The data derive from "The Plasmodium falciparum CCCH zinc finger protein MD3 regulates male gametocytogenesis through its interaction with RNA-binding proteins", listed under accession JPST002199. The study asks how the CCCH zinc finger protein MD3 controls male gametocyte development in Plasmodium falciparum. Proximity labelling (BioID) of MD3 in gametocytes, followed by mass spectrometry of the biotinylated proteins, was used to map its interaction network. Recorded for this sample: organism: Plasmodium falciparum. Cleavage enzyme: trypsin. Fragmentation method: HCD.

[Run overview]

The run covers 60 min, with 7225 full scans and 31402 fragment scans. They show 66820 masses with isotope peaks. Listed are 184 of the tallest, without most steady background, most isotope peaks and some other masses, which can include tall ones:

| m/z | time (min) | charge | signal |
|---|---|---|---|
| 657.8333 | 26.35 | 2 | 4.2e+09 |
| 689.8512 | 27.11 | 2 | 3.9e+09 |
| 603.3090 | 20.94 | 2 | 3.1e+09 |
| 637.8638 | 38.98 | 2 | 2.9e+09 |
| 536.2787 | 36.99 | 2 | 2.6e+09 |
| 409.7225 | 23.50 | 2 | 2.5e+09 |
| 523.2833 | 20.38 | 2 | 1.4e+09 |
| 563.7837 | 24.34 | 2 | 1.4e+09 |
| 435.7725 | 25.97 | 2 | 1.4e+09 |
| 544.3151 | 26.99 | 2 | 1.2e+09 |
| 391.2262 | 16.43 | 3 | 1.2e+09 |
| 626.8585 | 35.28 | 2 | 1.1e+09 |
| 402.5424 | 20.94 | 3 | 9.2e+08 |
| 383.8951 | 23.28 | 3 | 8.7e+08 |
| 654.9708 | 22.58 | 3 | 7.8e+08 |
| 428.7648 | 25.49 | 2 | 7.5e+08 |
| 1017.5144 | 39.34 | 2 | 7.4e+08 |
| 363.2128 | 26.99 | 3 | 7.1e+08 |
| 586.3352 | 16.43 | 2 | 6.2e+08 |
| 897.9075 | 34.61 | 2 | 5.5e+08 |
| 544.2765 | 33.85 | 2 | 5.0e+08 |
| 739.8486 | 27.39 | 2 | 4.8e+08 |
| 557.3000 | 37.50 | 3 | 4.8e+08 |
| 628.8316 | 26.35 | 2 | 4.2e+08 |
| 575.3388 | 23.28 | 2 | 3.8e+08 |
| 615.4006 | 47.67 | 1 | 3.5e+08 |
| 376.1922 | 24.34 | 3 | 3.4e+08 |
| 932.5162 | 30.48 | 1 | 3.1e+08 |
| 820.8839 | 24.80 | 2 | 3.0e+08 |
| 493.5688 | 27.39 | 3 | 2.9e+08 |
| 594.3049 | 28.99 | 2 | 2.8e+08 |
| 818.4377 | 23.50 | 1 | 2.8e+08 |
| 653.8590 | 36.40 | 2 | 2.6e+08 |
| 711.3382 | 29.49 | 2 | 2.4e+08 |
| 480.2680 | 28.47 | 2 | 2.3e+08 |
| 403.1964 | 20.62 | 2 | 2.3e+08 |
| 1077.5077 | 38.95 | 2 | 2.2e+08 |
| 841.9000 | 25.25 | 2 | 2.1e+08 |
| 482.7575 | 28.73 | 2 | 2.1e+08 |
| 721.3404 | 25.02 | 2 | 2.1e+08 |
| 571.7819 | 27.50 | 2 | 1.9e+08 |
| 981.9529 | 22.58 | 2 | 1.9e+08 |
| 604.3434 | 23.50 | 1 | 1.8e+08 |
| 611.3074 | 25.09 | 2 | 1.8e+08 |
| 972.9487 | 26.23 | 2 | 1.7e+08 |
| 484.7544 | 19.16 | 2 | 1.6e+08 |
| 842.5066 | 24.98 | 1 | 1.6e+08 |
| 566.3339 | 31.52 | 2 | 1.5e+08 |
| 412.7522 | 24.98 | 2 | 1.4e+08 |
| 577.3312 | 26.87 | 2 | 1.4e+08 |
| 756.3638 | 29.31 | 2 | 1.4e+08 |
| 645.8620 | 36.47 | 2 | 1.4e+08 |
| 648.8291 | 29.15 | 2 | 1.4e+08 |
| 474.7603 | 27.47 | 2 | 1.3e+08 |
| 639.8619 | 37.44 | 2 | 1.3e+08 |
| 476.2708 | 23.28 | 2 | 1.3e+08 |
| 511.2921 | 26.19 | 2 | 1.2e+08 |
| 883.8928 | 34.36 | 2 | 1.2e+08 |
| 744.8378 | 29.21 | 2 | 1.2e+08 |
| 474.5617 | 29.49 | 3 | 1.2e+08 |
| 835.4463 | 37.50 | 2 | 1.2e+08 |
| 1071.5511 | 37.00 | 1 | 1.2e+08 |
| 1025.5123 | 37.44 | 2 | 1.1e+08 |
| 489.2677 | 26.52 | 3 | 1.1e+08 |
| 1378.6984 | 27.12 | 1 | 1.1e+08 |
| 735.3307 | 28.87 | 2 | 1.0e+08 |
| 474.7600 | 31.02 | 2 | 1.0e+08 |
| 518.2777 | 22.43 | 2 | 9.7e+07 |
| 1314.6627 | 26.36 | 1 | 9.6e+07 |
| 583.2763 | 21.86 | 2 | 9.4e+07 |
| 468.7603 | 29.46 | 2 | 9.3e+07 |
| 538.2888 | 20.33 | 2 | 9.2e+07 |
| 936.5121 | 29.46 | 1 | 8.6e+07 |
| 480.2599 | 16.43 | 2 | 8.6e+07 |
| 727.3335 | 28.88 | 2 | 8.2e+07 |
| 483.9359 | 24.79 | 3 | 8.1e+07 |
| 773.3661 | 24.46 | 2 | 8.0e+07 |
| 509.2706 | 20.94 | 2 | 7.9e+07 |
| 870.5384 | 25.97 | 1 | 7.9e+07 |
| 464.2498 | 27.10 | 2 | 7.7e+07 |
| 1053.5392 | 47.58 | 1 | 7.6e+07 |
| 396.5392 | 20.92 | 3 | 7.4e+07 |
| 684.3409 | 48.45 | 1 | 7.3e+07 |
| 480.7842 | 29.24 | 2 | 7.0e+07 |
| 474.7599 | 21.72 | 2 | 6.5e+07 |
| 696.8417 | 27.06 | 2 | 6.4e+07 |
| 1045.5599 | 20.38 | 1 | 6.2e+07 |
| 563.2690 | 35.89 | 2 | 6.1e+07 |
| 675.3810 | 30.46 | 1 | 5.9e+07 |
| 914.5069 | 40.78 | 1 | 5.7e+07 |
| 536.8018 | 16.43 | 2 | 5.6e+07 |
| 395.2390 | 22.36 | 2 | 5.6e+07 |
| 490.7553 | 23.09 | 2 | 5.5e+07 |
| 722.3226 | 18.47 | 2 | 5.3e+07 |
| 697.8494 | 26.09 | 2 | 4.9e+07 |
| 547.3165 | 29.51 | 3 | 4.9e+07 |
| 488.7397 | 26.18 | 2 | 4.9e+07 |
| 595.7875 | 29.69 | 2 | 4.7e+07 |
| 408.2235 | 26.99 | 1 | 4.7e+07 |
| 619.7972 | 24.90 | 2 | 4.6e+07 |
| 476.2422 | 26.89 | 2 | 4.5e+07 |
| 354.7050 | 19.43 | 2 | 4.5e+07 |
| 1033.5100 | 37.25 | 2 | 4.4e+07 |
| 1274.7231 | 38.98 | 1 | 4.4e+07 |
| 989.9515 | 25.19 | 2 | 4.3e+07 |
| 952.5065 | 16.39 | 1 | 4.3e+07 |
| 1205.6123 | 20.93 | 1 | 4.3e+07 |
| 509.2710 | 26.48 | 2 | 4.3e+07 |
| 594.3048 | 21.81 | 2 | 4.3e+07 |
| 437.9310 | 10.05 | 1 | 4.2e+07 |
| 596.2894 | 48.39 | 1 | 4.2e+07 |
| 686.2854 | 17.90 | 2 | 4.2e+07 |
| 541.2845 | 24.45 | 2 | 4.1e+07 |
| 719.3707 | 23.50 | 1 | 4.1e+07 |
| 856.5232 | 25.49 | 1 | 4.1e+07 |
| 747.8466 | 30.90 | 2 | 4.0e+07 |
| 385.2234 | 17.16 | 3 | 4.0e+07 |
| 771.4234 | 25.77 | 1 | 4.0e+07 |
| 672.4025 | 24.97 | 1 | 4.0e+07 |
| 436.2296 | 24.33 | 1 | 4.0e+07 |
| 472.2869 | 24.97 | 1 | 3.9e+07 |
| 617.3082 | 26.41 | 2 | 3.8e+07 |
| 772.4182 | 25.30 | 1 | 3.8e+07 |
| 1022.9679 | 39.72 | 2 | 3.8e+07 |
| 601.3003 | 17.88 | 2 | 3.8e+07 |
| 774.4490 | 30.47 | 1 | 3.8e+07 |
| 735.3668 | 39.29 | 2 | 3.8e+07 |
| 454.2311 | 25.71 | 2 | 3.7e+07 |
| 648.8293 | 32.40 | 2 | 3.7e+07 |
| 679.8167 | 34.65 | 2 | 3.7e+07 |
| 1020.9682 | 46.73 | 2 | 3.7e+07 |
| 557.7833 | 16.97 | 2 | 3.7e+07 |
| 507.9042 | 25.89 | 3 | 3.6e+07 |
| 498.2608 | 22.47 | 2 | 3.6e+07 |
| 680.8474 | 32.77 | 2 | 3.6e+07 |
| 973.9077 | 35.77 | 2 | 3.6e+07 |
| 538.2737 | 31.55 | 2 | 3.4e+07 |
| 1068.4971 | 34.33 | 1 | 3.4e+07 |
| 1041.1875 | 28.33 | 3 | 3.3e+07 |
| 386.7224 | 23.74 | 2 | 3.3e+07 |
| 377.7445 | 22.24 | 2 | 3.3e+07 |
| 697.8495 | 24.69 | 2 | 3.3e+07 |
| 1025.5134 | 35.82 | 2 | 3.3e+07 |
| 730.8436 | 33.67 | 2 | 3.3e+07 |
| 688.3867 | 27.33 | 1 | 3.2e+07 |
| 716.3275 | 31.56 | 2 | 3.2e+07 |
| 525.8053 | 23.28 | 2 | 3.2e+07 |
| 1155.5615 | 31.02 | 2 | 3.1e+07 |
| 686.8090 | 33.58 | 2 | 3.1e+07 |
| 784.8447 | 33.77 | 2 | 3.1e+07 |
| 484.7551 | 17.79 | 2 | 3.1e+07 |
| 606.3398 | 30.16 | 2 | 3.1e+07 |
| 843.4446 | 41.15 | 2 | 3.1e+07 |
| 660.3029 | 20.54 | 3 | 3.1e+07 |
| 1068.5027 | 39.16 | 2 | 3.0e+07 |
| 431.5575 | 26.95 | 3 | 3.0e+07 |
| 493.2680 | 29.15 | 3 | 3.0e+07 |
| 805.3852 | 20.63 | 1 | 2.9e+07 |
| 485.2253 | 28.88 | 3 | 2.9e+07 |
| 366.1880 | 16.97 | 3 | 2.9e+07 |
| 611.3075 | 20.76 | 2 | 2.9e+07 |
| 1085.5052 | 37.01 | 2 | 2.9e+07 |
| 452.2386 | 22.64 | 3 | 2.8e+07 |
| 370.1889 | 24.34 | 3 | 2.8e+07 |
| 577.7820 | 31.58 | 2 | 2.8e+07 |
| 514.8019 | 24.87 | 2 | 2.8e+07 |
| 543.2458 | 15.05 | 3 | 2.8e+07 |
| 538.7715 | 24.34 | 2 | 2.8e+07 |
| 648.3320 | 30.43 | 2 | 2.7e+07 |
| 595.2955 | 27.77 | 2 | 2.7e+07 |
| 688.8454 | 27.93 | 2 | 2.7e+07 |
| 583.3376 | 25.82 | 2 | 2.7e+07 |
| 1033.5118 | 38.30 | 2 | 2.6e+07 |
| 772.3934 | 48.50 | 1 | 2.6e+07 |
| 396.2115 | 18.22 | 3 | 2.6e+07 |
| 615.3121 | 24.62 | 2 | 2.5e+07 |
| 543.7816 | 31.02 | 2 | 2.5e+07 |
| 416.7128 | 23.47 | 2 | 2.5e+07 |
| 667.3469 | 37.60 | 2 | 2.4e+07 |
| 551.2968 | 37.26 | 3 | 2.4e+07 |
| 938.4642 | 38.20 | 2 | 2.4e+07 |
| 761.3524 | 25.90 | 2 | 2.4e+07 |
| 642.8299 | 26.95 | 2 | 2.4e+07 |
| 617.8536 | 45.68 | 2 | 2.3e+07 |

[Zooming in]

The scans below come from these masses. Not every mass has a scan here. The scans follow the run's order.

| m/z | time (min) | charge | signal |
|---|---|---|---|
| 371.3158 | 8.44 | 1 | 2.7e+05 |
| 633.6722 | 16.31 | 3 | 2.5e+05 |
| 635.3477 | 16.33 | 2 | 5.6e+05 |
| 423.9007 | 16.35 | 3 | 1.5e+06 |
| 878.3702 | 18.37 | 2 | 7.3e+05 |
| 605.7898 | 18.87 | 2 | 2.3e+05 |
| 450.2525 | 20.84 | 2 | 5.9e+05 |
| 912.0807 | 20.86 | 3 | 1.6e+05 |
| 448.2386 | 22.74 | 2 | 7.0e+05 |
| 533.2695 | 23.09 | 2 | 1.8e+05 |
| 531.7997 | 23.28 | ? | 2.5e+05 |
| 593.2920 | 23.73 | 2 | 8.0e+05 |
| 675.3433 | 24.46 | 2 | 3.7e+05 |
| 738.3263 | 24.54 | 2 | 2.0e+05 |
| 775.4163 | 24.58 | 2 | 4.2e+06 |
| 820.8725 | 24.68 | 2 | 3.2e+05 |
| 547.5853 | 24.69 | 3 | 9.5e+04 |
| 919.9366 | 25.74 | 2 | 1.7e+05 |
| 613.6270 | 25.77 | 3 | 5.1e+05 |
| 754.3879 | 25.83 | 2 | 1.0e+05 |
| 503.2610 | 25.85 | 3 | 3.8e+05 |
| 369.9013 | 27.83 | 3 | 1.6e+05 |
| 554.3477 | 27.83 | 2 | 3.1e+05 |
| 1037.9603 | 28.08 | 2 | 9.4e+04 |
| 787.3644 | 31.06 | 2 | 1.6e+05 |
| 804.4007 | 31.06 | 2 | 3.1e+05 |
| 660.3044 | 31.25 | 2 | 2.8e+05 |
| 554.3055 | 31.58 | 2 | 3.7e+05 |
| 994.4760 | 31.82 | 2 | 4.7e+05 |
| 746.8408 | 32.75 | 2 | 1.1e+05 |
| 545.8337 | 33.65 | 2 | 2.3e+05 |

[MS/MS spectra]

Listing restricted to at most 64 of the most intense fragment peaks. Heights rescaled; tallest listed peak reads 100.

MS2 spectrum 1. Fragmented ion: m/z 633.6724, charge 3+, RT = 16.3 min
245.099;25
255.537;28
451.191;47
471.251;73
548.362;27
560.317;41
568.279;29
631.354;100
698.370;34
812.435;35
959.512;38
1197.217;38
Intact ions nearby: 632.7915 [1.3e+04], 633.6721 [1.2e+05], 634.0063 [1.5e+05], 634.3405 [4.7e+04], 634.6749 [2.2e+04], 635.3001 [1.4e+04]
Interpreted peaks: y5 560.317; y6 +A 631.354; y9 +QTV 959.512; b5 471.251; b7 +IN 698.370; b8 +N 812.435
ID: KGGDIINNQQTVAGNNKK
Assignment confidence: 0.90
Close rivals: none

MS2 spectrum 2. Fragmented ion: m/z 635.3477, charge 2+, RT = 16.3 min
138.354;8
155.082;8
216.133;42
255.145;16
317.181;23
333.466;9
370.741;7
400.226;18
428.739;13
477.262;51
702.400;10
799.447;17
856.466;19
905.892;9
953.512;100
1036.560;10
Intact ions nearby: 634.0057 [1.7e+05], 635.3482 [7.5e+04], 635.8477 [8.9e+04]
Interpreted peaks: y7 702.400; y8 +P 799.447; y8²⁺ 400.226; y9 +G 856.466; y9²⁺ 428.739; y10 +P 953.512; y10²⁺ 477.262; b2 +SK 216.133; b3 +T 317.181; y11-H2O 1036.560; int. PG 155.082
ID: SKTPGPGAQSALR
Assignment confidence: 0.90
Close rivals: none

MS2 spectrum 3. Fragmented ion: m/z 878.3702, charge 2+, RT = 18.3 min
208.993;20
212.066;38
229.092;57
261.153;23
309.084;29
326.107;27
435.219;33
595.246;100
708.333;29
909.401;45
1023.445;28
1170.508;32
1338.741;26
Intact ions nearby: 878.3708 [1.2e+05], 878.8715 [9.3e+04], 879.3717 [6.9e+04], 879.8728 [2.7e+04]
Interpreted peaks: y2 +NK 261.153; y4 +SS 435.219; y5 +C(+57.02) 595.246; y6 +I 708.333; y8 +SN 909.401; y9 +N 1023.445; y10 +F 1170.508; b2 +NN 229.092; b2-NH3 212.066; b3-NH3 326.107
ID: NNNQDFNSNIC(+57.02)SSNK
Assignment confidence: 0.99
Close rivals: none

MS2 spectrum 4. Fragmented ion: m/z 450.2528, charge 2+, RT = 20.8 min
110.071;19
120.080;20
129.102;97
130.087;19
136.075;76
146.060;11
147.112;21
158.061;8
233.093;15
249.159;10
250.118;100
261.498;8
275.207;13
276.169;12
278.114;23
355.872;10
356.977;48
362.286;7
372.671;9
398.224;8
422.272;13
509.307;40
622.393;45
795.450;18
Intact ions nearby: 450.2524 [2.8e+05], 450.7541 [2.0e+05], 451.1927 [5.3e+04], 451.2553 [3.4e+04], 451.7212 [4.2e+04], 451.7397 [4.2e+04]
Interpreted peaks: y1 +K 147.112; y2 +K 275.207; y3 +F 422.272; y4 +S 509.307; y5 +I 622.393; b2 +NY 278.114; y1-H2O 129.102; y1-NH3 130.087; a2 250.118; int. FK 276.169; immonium F 120.080; immonium Y 136.075
ID: NYISFKK
Assignment confidence: 0.98
Close rivals: none

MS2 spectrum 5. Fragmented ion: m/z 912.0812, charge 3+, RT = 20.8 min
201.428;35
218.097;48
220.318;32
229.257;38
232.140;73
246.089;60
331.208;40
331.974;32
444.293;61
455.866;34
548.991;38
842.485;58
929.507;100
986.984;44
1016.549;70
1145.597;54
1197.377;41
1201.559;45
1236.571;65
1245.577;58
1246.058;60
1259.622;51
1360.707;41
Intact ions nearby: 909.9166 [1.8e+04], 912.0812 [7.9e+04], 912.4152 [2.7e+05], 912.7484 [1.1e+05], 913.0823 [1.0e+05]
Interpreted peaks: y2 +GR 232.140; y3 +V 331.208; y4 +L 444.293; y8 842.485; y9 +S 929.507; y10 +S 1016.549; y11 +E 1145.597; y12 +N 1259.622; y13 +T 1360.707; y18²⁺ 986.984; y22²⁺ 1201.559; b2 +NM 246.089; y23-NH3²⁺ 1236.571; a2 218.097
ID: NMSSNNNRNNNNTNESSGNNILVGR
Assignment confidence: 0.99
Close rivals: none

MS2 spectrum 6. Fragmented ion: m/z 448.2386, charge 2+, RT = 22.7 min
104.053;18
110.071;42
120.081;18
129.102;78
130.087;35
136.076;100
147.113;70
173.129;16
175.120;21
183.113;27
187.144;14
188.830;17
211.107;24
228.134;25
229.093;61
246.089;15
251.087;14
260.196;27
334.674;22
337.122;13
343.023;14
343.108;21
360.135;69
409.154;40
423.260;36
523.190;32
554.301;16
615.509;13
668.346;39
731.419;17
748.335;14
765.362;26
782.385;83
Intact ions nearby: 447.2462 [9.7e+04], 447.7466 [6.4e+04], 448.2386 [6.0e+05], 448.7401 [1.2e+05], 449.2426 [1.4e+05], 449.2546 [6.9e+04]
Interpreted peaks: y1 +K 147.113; y2 +I 260.196; y3 +Y 423.260; y4 +M 554.301; y5 +N 668.346; y5²⁺ 334.674; y6 +N 782.385; b2 +IN 228.134; y1-H2O 129.102; y1-NH3 130.087; y6-NH3 765.362; b2-NH3 211.107; int. NN 229.093; int. NM 246.089; int. NNM 360.135; int. NMY 409.154; immonium M 104.053; immonium Y 136.076
ID: INNMYIK
Assignment confidence: 0.75
Close rivals: LNNMYLK [0.25]
I/L variants: identical fragment masses.

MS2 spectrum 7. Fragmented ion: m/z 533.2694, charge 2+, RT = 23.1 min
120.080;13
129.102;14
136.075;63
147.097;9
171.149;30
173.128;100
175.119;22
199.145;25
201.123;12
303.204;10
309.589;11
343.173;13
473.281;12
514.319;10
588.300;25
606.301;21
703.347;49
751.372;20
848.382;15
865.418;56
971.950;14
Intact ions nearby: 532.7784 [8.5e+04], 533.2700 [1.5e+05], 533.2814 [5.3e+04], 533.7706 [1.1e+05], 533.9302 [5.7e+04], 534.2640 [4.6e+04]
Interpreted peaks: y1 +R 175.119; y4 +INA 473.281; y5 +D 588.300; y6 +Y 751.372; y7 +N 865.418; b2 +SI 201.123; y3-NH3 343.173; y7-NH3 848.382; a2 173.128; immonium Y 136.075
ID: SINYDINAR
Assignment confidence: 0.99
Close rivals: none

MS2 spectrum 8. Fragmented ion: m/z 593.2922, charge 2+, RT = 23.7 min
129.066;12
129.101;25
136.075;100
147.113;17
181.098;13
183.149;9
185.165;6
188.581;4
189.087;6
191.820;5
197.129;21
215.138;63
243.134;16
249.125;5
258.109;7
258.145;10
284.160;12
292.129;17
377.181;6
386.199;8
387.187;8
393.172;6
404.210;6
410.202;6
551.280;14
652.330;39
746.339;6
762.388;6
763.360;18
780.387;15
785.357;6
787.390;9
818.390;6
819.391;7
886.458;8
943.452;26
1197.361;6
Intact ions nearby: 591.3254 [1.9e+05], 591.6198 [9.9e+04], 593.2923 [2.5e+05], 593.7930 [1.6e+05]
Interpreted peaks: y1 +K 147.113; y3 +QE 404.210; y4 +F 551.280; y5 +T 652.330; y6 +Q 780.387; y7 +Y 943.452; b2 +EI 243.134; y1-H2O 129.101; y2-H2O 258.145; y3-H2O 386.199; y3-NH3 387.187; y6-NH3 763.360; a2 215.138; int. TF 249.125; int. QE 258.109; int. YQ 292.129; int. QTF 377.181; immonium Y 136.075
ID: EIYQTFQEK
Assignment confidence: 0.99
Close rivals: none

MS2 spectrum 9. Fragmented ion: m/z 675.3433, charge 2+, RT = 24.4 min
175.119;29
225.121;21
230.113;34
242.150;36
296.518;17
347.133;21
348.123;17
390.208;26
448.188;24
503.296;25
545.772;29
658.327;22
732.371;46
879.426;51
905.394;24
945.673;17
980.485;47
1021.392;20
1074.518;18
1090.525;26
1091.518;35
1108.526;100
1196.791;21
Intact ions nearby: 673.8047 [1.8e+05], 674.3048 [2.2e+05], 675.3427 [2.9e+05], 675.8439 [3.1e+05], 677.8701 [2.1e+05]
Interpreted peaks: y1 +R 175.119; y3 +TN 390.208; y4 +I 503.296; y7 +FND 879.426; y8 +T 980.485; y9 +Q 1108.526; b2 +LQ 242.150; b6 732.371; y9-H2O 1090.525; y9-NH3 1091.518; y9-H2O²⁺ 545.772; b2-NH3 225.121; int. QT 230.113
ID: LQQTFNDITNR
Assignment confidence: 0.99
Close rivals: none

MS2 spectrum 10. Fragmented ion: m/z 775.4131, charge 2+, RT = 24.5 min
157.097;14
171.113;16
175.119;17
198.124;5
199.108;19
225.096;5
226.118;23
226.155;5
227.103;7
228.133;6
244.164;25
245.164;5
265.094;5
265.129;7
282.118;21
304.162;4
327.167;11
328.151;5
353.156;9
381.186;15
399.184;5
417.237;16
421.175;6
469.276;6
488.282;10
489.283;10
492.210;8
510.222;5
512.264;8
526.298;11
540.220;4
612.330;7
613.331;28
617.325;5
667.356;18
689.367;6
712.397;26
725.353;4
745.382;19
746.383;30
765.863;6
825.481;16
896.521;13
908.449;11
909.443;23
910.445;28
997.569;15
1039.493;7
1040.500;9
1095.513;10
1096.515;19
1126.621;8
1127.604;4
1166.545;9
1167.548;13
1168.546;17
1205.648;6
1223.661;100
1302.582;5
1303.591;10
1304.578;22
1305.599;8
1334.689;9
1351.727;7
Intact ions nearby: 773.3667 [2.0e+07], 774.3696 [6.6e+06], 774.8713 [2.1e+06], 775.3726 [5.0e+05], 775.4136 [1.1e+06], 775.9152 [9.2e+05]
Interpreted peaks: y2 +PK 244.164; y4 +PQ 469.276; y5 +G 526.298; y6 +S 613.331; y7 +V 712.397; y8 +I 825.481; y9 +A 896.521; y10 +T 997.569; y11 +E 1126.621; y12 +P 1223.661; y12²⁺ 612.330; y13 +Q 1351.727; b2 +TP 199.108; b3 +Q 327.167; b7 725.353; y2-H2O 226.155; y12-H2O 1205.648; y13-NH3 1334.689; y13-H2O²⁺ 667.356; a2 171.113; int. PQ-CO 198.124; int. PQ 226.118; int. PE 227.103; int. PET 328.151
ID: TPQPETAIVSGPQPK
Assignment confidence: 0.99
Close rivals: none

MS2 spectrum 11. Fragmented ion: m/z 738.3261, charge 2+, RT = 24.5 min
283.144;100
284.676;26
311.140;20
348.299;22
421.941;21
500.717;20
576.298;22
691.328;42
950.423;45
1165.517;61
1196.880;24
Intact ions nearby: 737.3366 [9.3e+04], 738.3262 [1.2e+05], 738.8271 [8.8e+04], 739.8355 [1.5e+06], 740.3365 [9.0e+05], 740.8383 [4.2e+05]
Interpreted peaks: y5 576.298; y6 +D 691.328; y8 +C(+57.02)V 950.423; y10 +SQ 1165.517; b2 +YF 311.140; a2 283.144
ID: YFSQC(+57.02)VDSNLDK
Assignment confidence: 0.90
Close rivals: none

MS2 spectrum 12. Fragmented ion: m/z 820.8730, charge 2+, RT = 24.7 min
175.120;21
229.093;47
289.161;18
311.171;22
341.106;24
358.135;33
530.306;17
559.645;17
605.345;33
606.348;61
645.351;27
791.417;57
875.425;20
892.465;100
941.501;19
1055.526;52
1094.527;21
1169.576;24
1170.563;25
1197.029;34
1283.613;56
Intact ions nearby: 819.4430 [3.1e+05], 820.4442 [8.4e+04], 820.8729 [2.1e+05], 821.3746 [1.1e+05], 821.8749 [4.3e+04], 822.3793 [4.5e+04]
Interpreted peaks: y1 +R 175.120; y2 +N 289.161; y4 +QL 530.306; y6 +FN 791.417; y7 +T 892.465; y8 +Y 1055.526; y9 +N 1169.576; y10 +N 1283.613; b2 +NN 229.093; b3 +E 358.135; b3-NH3 341.106
ID: NNENNYTFNQLNR
Assignment confidence: 0.99
Close rivals: none

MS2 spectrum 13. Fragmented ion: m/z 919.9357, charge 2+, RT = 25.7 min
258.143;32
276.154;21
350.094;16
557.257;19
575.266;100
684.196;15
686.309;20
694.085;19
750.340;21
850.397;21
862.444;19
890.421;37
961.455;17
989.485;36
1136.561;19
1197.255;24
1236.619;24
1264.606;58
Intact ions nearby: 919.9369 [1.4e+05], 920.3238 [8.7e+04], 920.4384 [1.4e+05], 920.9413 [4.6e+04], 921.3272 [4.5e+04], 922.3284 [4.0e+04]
Interpreted peaks: y2 +EK 276.154; y5 +PSD 575.266; y7 +FQ 850.397; b7 890.421; b8 +V 989.485; b9 +F 1136.561; b10 +Q 1264.606; y2-H2O 258.143; y5-H2O 557.257; y6-NH3 686.309; a10 1236.619
ID: NRYDNNLVFQPSDEK
Assignment confidence: 0.90
Close rivals: none

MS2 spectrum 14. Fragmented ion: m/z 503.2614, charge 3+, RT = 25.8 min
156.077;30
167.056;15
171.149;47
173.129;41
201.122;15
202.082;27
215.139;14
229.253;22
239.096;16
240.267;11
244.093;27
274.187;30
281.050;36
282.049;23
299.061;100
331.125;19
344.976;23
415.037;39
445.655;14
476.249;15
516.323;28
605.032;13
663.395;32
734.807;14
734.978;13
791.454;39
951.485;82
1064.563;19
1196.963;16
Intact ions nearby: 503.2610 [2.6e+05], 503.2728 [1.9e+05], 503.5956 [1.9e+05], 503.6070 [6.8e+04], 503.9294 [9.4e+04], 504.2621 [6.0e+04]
Interpreted peaks: y4 516.323; y5 +F 663.395; y6 +Q 791.454; y7 +C(+57.02) 951.485; y7²⁺ 476.249; y8 +L 1064.563; b2 +LS 201.122; a2 173.129; int. SNE 331.125
ID: LSNELC(+57.02)QFNVRK
Assignment confidence: 0.99
Close rivals: none

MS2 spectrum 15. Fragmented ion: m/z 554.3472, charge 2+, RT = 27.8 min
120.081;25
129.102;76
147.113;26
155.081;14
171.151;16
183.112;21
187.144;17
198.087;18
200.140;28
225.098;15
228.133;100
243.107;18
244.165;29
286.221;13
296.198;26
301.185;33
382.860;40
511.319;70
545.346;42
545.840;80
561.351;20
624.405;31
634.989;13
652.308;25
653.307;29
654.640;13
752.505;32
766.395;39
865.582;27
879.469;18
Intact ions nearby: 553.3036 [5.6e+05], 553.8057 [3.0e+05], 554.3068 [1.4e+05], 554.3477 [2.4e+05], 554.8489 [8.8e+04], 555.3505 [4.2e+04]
Interpreted peaks: y1 +K 147.113; y2 +P 244.165; y3 +G 301.185; y5 +PL 511.319; y6 +L 624.405; y7 +K 752.505; y8 +I 865.582; b2 +QN 243.107; y1-H2O 129.102; b2-H2O 225.098; precursor-H2O²⁺ 545.346; precursor-NH3²⁺ 545.840; int. GP 155.081; int. NI-CO 200.140; int. NI 228.133
ID: QNIKLPLGPK
Assignment confidence: 0.99
Close rivals: none

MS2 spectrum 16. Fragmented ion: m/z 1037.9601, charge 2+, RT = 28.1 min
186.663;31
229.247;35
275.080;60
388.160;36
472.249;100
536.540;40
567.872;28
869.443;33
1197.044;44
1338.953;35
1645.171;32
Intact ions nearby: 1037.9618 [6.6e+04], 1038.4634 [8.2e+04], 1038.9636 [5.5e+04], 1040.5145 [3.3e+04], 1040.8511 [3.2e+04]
Interpreted peaks: y4 472.249; b2 +C(+57.02)N 275.080; b3 +I 388.160
ID: C(+57.02)NISSSLNNSEFSYPNNK
Assignment confidence: 0.60
Close rivals: none

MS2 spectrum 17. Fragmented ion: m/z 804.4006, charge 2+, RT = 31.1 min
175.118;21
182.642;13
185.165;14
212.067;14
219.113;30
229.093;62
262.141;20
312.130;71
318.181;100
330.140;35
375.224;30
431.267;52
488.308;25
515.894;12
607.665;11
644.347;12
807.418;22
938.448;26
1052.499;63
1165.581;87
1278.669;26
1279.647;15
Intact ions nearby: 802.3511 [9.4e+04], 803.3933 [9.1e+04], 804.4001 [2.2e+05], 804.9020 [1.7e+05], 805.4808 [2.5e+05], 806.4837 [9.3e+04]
Interpreted peaks: y1 +R 175.118; y5 644.347; y6 +Y 807.418; y7 +M 938.448; y8 +N 1052.499; y9 +I 1165.581; y10 +I 1278.669; b2 +NN 229.093; b3 +T 330.140; b2-NH3 212.067; b3-H2O 312.130
ID: NNTIINMYNQNIR
Assignment confidence: 0.99
Close rivals: none

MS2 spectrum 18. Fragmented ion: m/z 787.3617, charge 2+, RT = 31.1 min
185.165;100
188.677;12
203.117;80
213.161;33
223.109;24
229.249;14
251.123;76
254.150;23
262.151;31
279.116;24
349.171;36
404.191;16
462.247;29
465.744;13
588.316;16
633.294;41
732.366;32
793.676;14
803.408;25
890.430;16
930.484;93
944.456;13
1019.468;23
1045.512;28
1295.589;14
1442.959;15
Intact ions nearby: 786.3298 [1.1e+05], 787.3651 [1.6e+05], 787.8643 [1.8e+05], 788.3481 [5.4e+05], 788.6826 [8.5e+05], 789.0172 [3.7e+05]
Interpreted peaks: y3 +SDK 349.171; y4 +I 462.247; y9 930.484; y9²⁺ 465.744; y10 +D 1045.512; y12 +SY 1295.589; b2 +FM 279.116; a2 251.123
ID: FMSYDPNGSIISDK
Assignment confidence: 0.90
Close rivals: none

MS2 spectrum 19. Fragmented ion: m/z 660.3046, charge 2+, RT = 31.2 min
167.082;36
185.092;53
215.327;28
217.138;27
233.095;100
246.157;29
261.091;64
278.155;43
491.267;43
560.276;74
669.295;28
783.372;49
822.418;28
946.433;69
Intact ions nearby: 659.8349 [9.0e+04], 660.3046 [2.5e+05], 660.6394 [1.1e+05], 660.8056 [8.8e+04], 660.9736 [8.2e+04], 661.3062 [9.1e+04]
Interpreted peaks: y2 +MK 278.155; y4 +NV 491.267; y6 +YE 783.372; y7 +Y 946.433; b2 +EM 261.091; a2 233.095
ID: EMIYYENVMK
Assignment confidence: 0.99
Close rivals: none

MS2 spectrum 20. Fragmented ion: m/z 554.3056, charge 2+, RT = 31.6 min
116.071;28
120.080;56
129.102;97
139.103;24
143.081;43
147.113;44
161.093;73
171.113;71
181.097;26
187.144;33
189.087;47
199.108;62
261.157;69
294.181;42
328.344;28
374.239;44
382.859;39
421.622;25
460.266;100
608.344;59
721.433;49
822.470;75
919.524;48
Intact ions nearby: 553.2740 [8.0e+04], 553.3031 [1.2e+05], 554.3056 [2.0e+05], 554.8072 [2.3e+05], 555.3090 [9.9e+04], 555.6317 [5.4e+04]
Interpreted peaks: y1 +K 147.113; y2 +N 261.157; y3 +L 374.239; y5 +SF 608.344; y6 +I 721.433; y7 +T 822.470; y8 +P 919.524; y8²⁺ 460.266; b2 +TS 189.087; y1-H2O 129.102; a2 161.093; int. PT-CO 171.113; int. PT-H2O 181.097; int. PT 199.108; immonium F 120.080
ID: TSPTISFLNK
Assignment confidence: 0.99
Close rivals: none

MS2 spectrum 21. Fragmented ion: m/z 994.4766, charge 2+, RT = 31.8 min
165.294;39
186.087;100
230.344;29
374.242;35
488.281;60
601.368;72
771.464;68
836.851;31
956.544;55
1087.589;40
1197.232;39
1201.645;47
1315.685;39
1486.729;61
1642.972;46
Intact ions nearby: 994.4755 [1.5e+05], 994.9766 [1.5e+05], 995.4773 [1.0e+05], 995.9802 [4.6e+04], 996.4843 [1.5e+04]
Interpreted peaks: y3 +NIK 374.242; y4 +N 488.281; y5 +L 601.368; y7 +GI 771.464; y9 +NA 956.544; y10 +M 1087.589; y11 +N 1201.645; y12 +N 1315.685; y14 +GN 1486.729; b2 +AN 186.087
ID: ANANMGNNNMNAGILNNIK
Assignment confidence: 0.99
Close rivals: none

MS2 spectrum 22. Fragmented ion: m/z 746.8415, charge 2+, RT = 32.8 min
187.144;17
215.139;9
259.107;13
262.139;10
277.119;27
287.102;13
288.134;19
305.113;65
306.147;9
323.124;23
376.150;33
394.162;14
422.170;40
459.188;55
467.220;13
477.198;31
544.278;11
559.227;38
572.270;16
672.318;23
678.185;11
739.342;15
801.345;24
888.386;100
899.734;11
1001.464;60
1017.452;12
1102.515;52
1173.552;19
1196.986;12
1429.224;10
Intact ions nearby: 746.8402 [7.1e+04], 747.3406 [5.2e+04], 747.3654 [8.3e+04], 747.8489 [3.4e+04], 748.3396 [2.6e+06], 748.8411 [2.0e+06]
Interpreted peaks: y2 +DK 262.139; y3 +C(+57.02) 422.170; y4 +H 559.227; y5 +L 672.318; y6 +E 801.345; y7 +S 888.386; y8 +L 1001.464; b3 +GTF 306.147; b3-H2O 288.134; int. SELH 467.220
ID: GTFADLSELHC(+57.02)DK
Assignment confidence: 0.99
Close rivals: none

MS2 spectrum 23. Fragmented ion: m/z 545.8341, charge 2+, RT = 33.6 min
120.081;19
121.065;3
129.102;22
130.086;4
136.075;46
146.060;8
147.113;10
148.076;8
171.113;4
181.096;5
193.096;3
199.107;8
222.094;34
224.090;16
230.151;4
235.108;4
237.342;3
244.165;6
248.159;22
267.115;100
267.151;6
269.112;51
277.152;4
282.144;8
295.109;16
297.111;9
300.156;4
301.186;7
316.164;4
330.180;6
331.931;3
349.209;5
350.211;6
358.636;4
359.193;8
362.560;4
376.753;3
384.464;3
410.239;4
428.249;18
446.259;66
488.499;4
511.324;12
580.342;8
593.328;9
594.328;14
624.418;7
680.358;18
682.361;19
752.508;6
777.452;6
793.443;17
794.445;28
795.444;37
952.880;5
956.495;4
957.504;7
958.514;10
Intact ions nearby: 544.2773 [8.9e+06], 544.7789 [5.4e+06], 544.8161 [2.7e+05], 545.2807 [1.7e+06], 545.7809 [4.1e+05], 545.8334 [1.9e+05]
Compared with scan 15, the neutral mass is about 17.03 Da lighter. Shared peaks include that scan's y1, y2, y3, y5, y6 and y7.
Interpreted peaks: y1 +K 147.113; y2 +P 244.165; y3 +G 301.186; y5 +PL 511.324; y6 +L 624.418; y7 +K 752.508; y7²⁺ 376.753; b5 580.342; y1-H2O 129.102; y1-NH3 130.086
ID: (-17.03)-QNIKLPLGPK
Assignment confidence: 0.90
Close rivals: none

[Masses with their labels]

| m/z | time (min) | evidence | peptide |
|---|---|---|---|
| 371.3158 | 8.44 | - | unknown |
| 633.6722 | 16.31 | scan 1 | KGGDIINNQQTVAGNNKK |
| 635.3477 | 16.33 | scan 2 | SKTPGPGAQSALR |
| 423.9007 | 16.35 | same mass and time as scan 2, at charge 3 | SKTPGPGAQSALR |
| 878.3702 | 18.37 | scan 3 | NNNQDFNSNIC(+57.02)SSNK |
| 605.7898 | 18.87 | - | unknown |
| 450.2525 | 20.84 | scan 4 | NYISFKK |
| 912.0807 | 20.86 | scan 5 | NMSSNNNRNNNNTNESSGNNILVGR |
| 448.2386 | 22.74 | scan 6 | INNMYIK (I or L uncertain) |
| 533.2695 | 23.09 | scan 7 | SINYDINAR |
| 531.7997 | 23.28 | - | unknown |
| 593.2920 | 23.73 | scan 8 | EIYQTFQEK |
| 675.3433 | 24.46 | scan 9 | LQQTFNDITNR |
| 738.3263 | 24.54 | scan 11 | YFSQC(+57.02)VDSNLDK |
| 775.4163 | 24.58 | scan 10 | TPQPETAIVSGPQPK |
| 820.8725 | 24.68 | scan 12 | NNENNYTFNQLNR |
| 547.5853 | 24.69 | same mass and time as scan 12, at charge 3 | NNENNYTFNQLNR |
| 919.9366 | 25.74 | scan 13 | NRYDNNLVFQPSDEK |
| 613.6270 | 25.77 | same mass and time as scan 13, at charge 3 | NRYDNNLVFQPSDEK |
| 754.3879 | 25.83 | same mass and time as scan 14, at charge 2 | LSNELC(+57.02)QFNVRK |
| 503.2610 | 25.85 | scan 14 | LSNELC(+57.02)QFNVRK |
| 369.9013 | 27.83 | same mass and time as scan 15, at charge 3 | QNIKLPLGPK |
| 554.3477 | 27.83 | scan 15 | QNIKLPLGPK |
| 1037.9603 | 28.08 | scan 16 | C(+57.02)NISSSLNNSEFSYPNNK (uncertain) |
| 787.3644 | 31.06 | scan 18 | FMSYDPNGSIISDK |
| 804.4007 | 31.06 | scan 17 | NNTIINMYNQNIR |
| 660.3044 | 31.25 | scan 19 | EMIYYENVMK |
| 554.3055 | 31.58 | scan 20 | TSPTISFLNK |
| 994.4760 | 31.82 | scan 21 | ANANMGNNNMNAGILNNIK |
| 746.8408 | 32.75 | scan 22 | GTFADLSELHC(+57.02)DK |
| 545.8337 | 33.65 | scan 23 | (-17.03)-QNIKLPLGPK |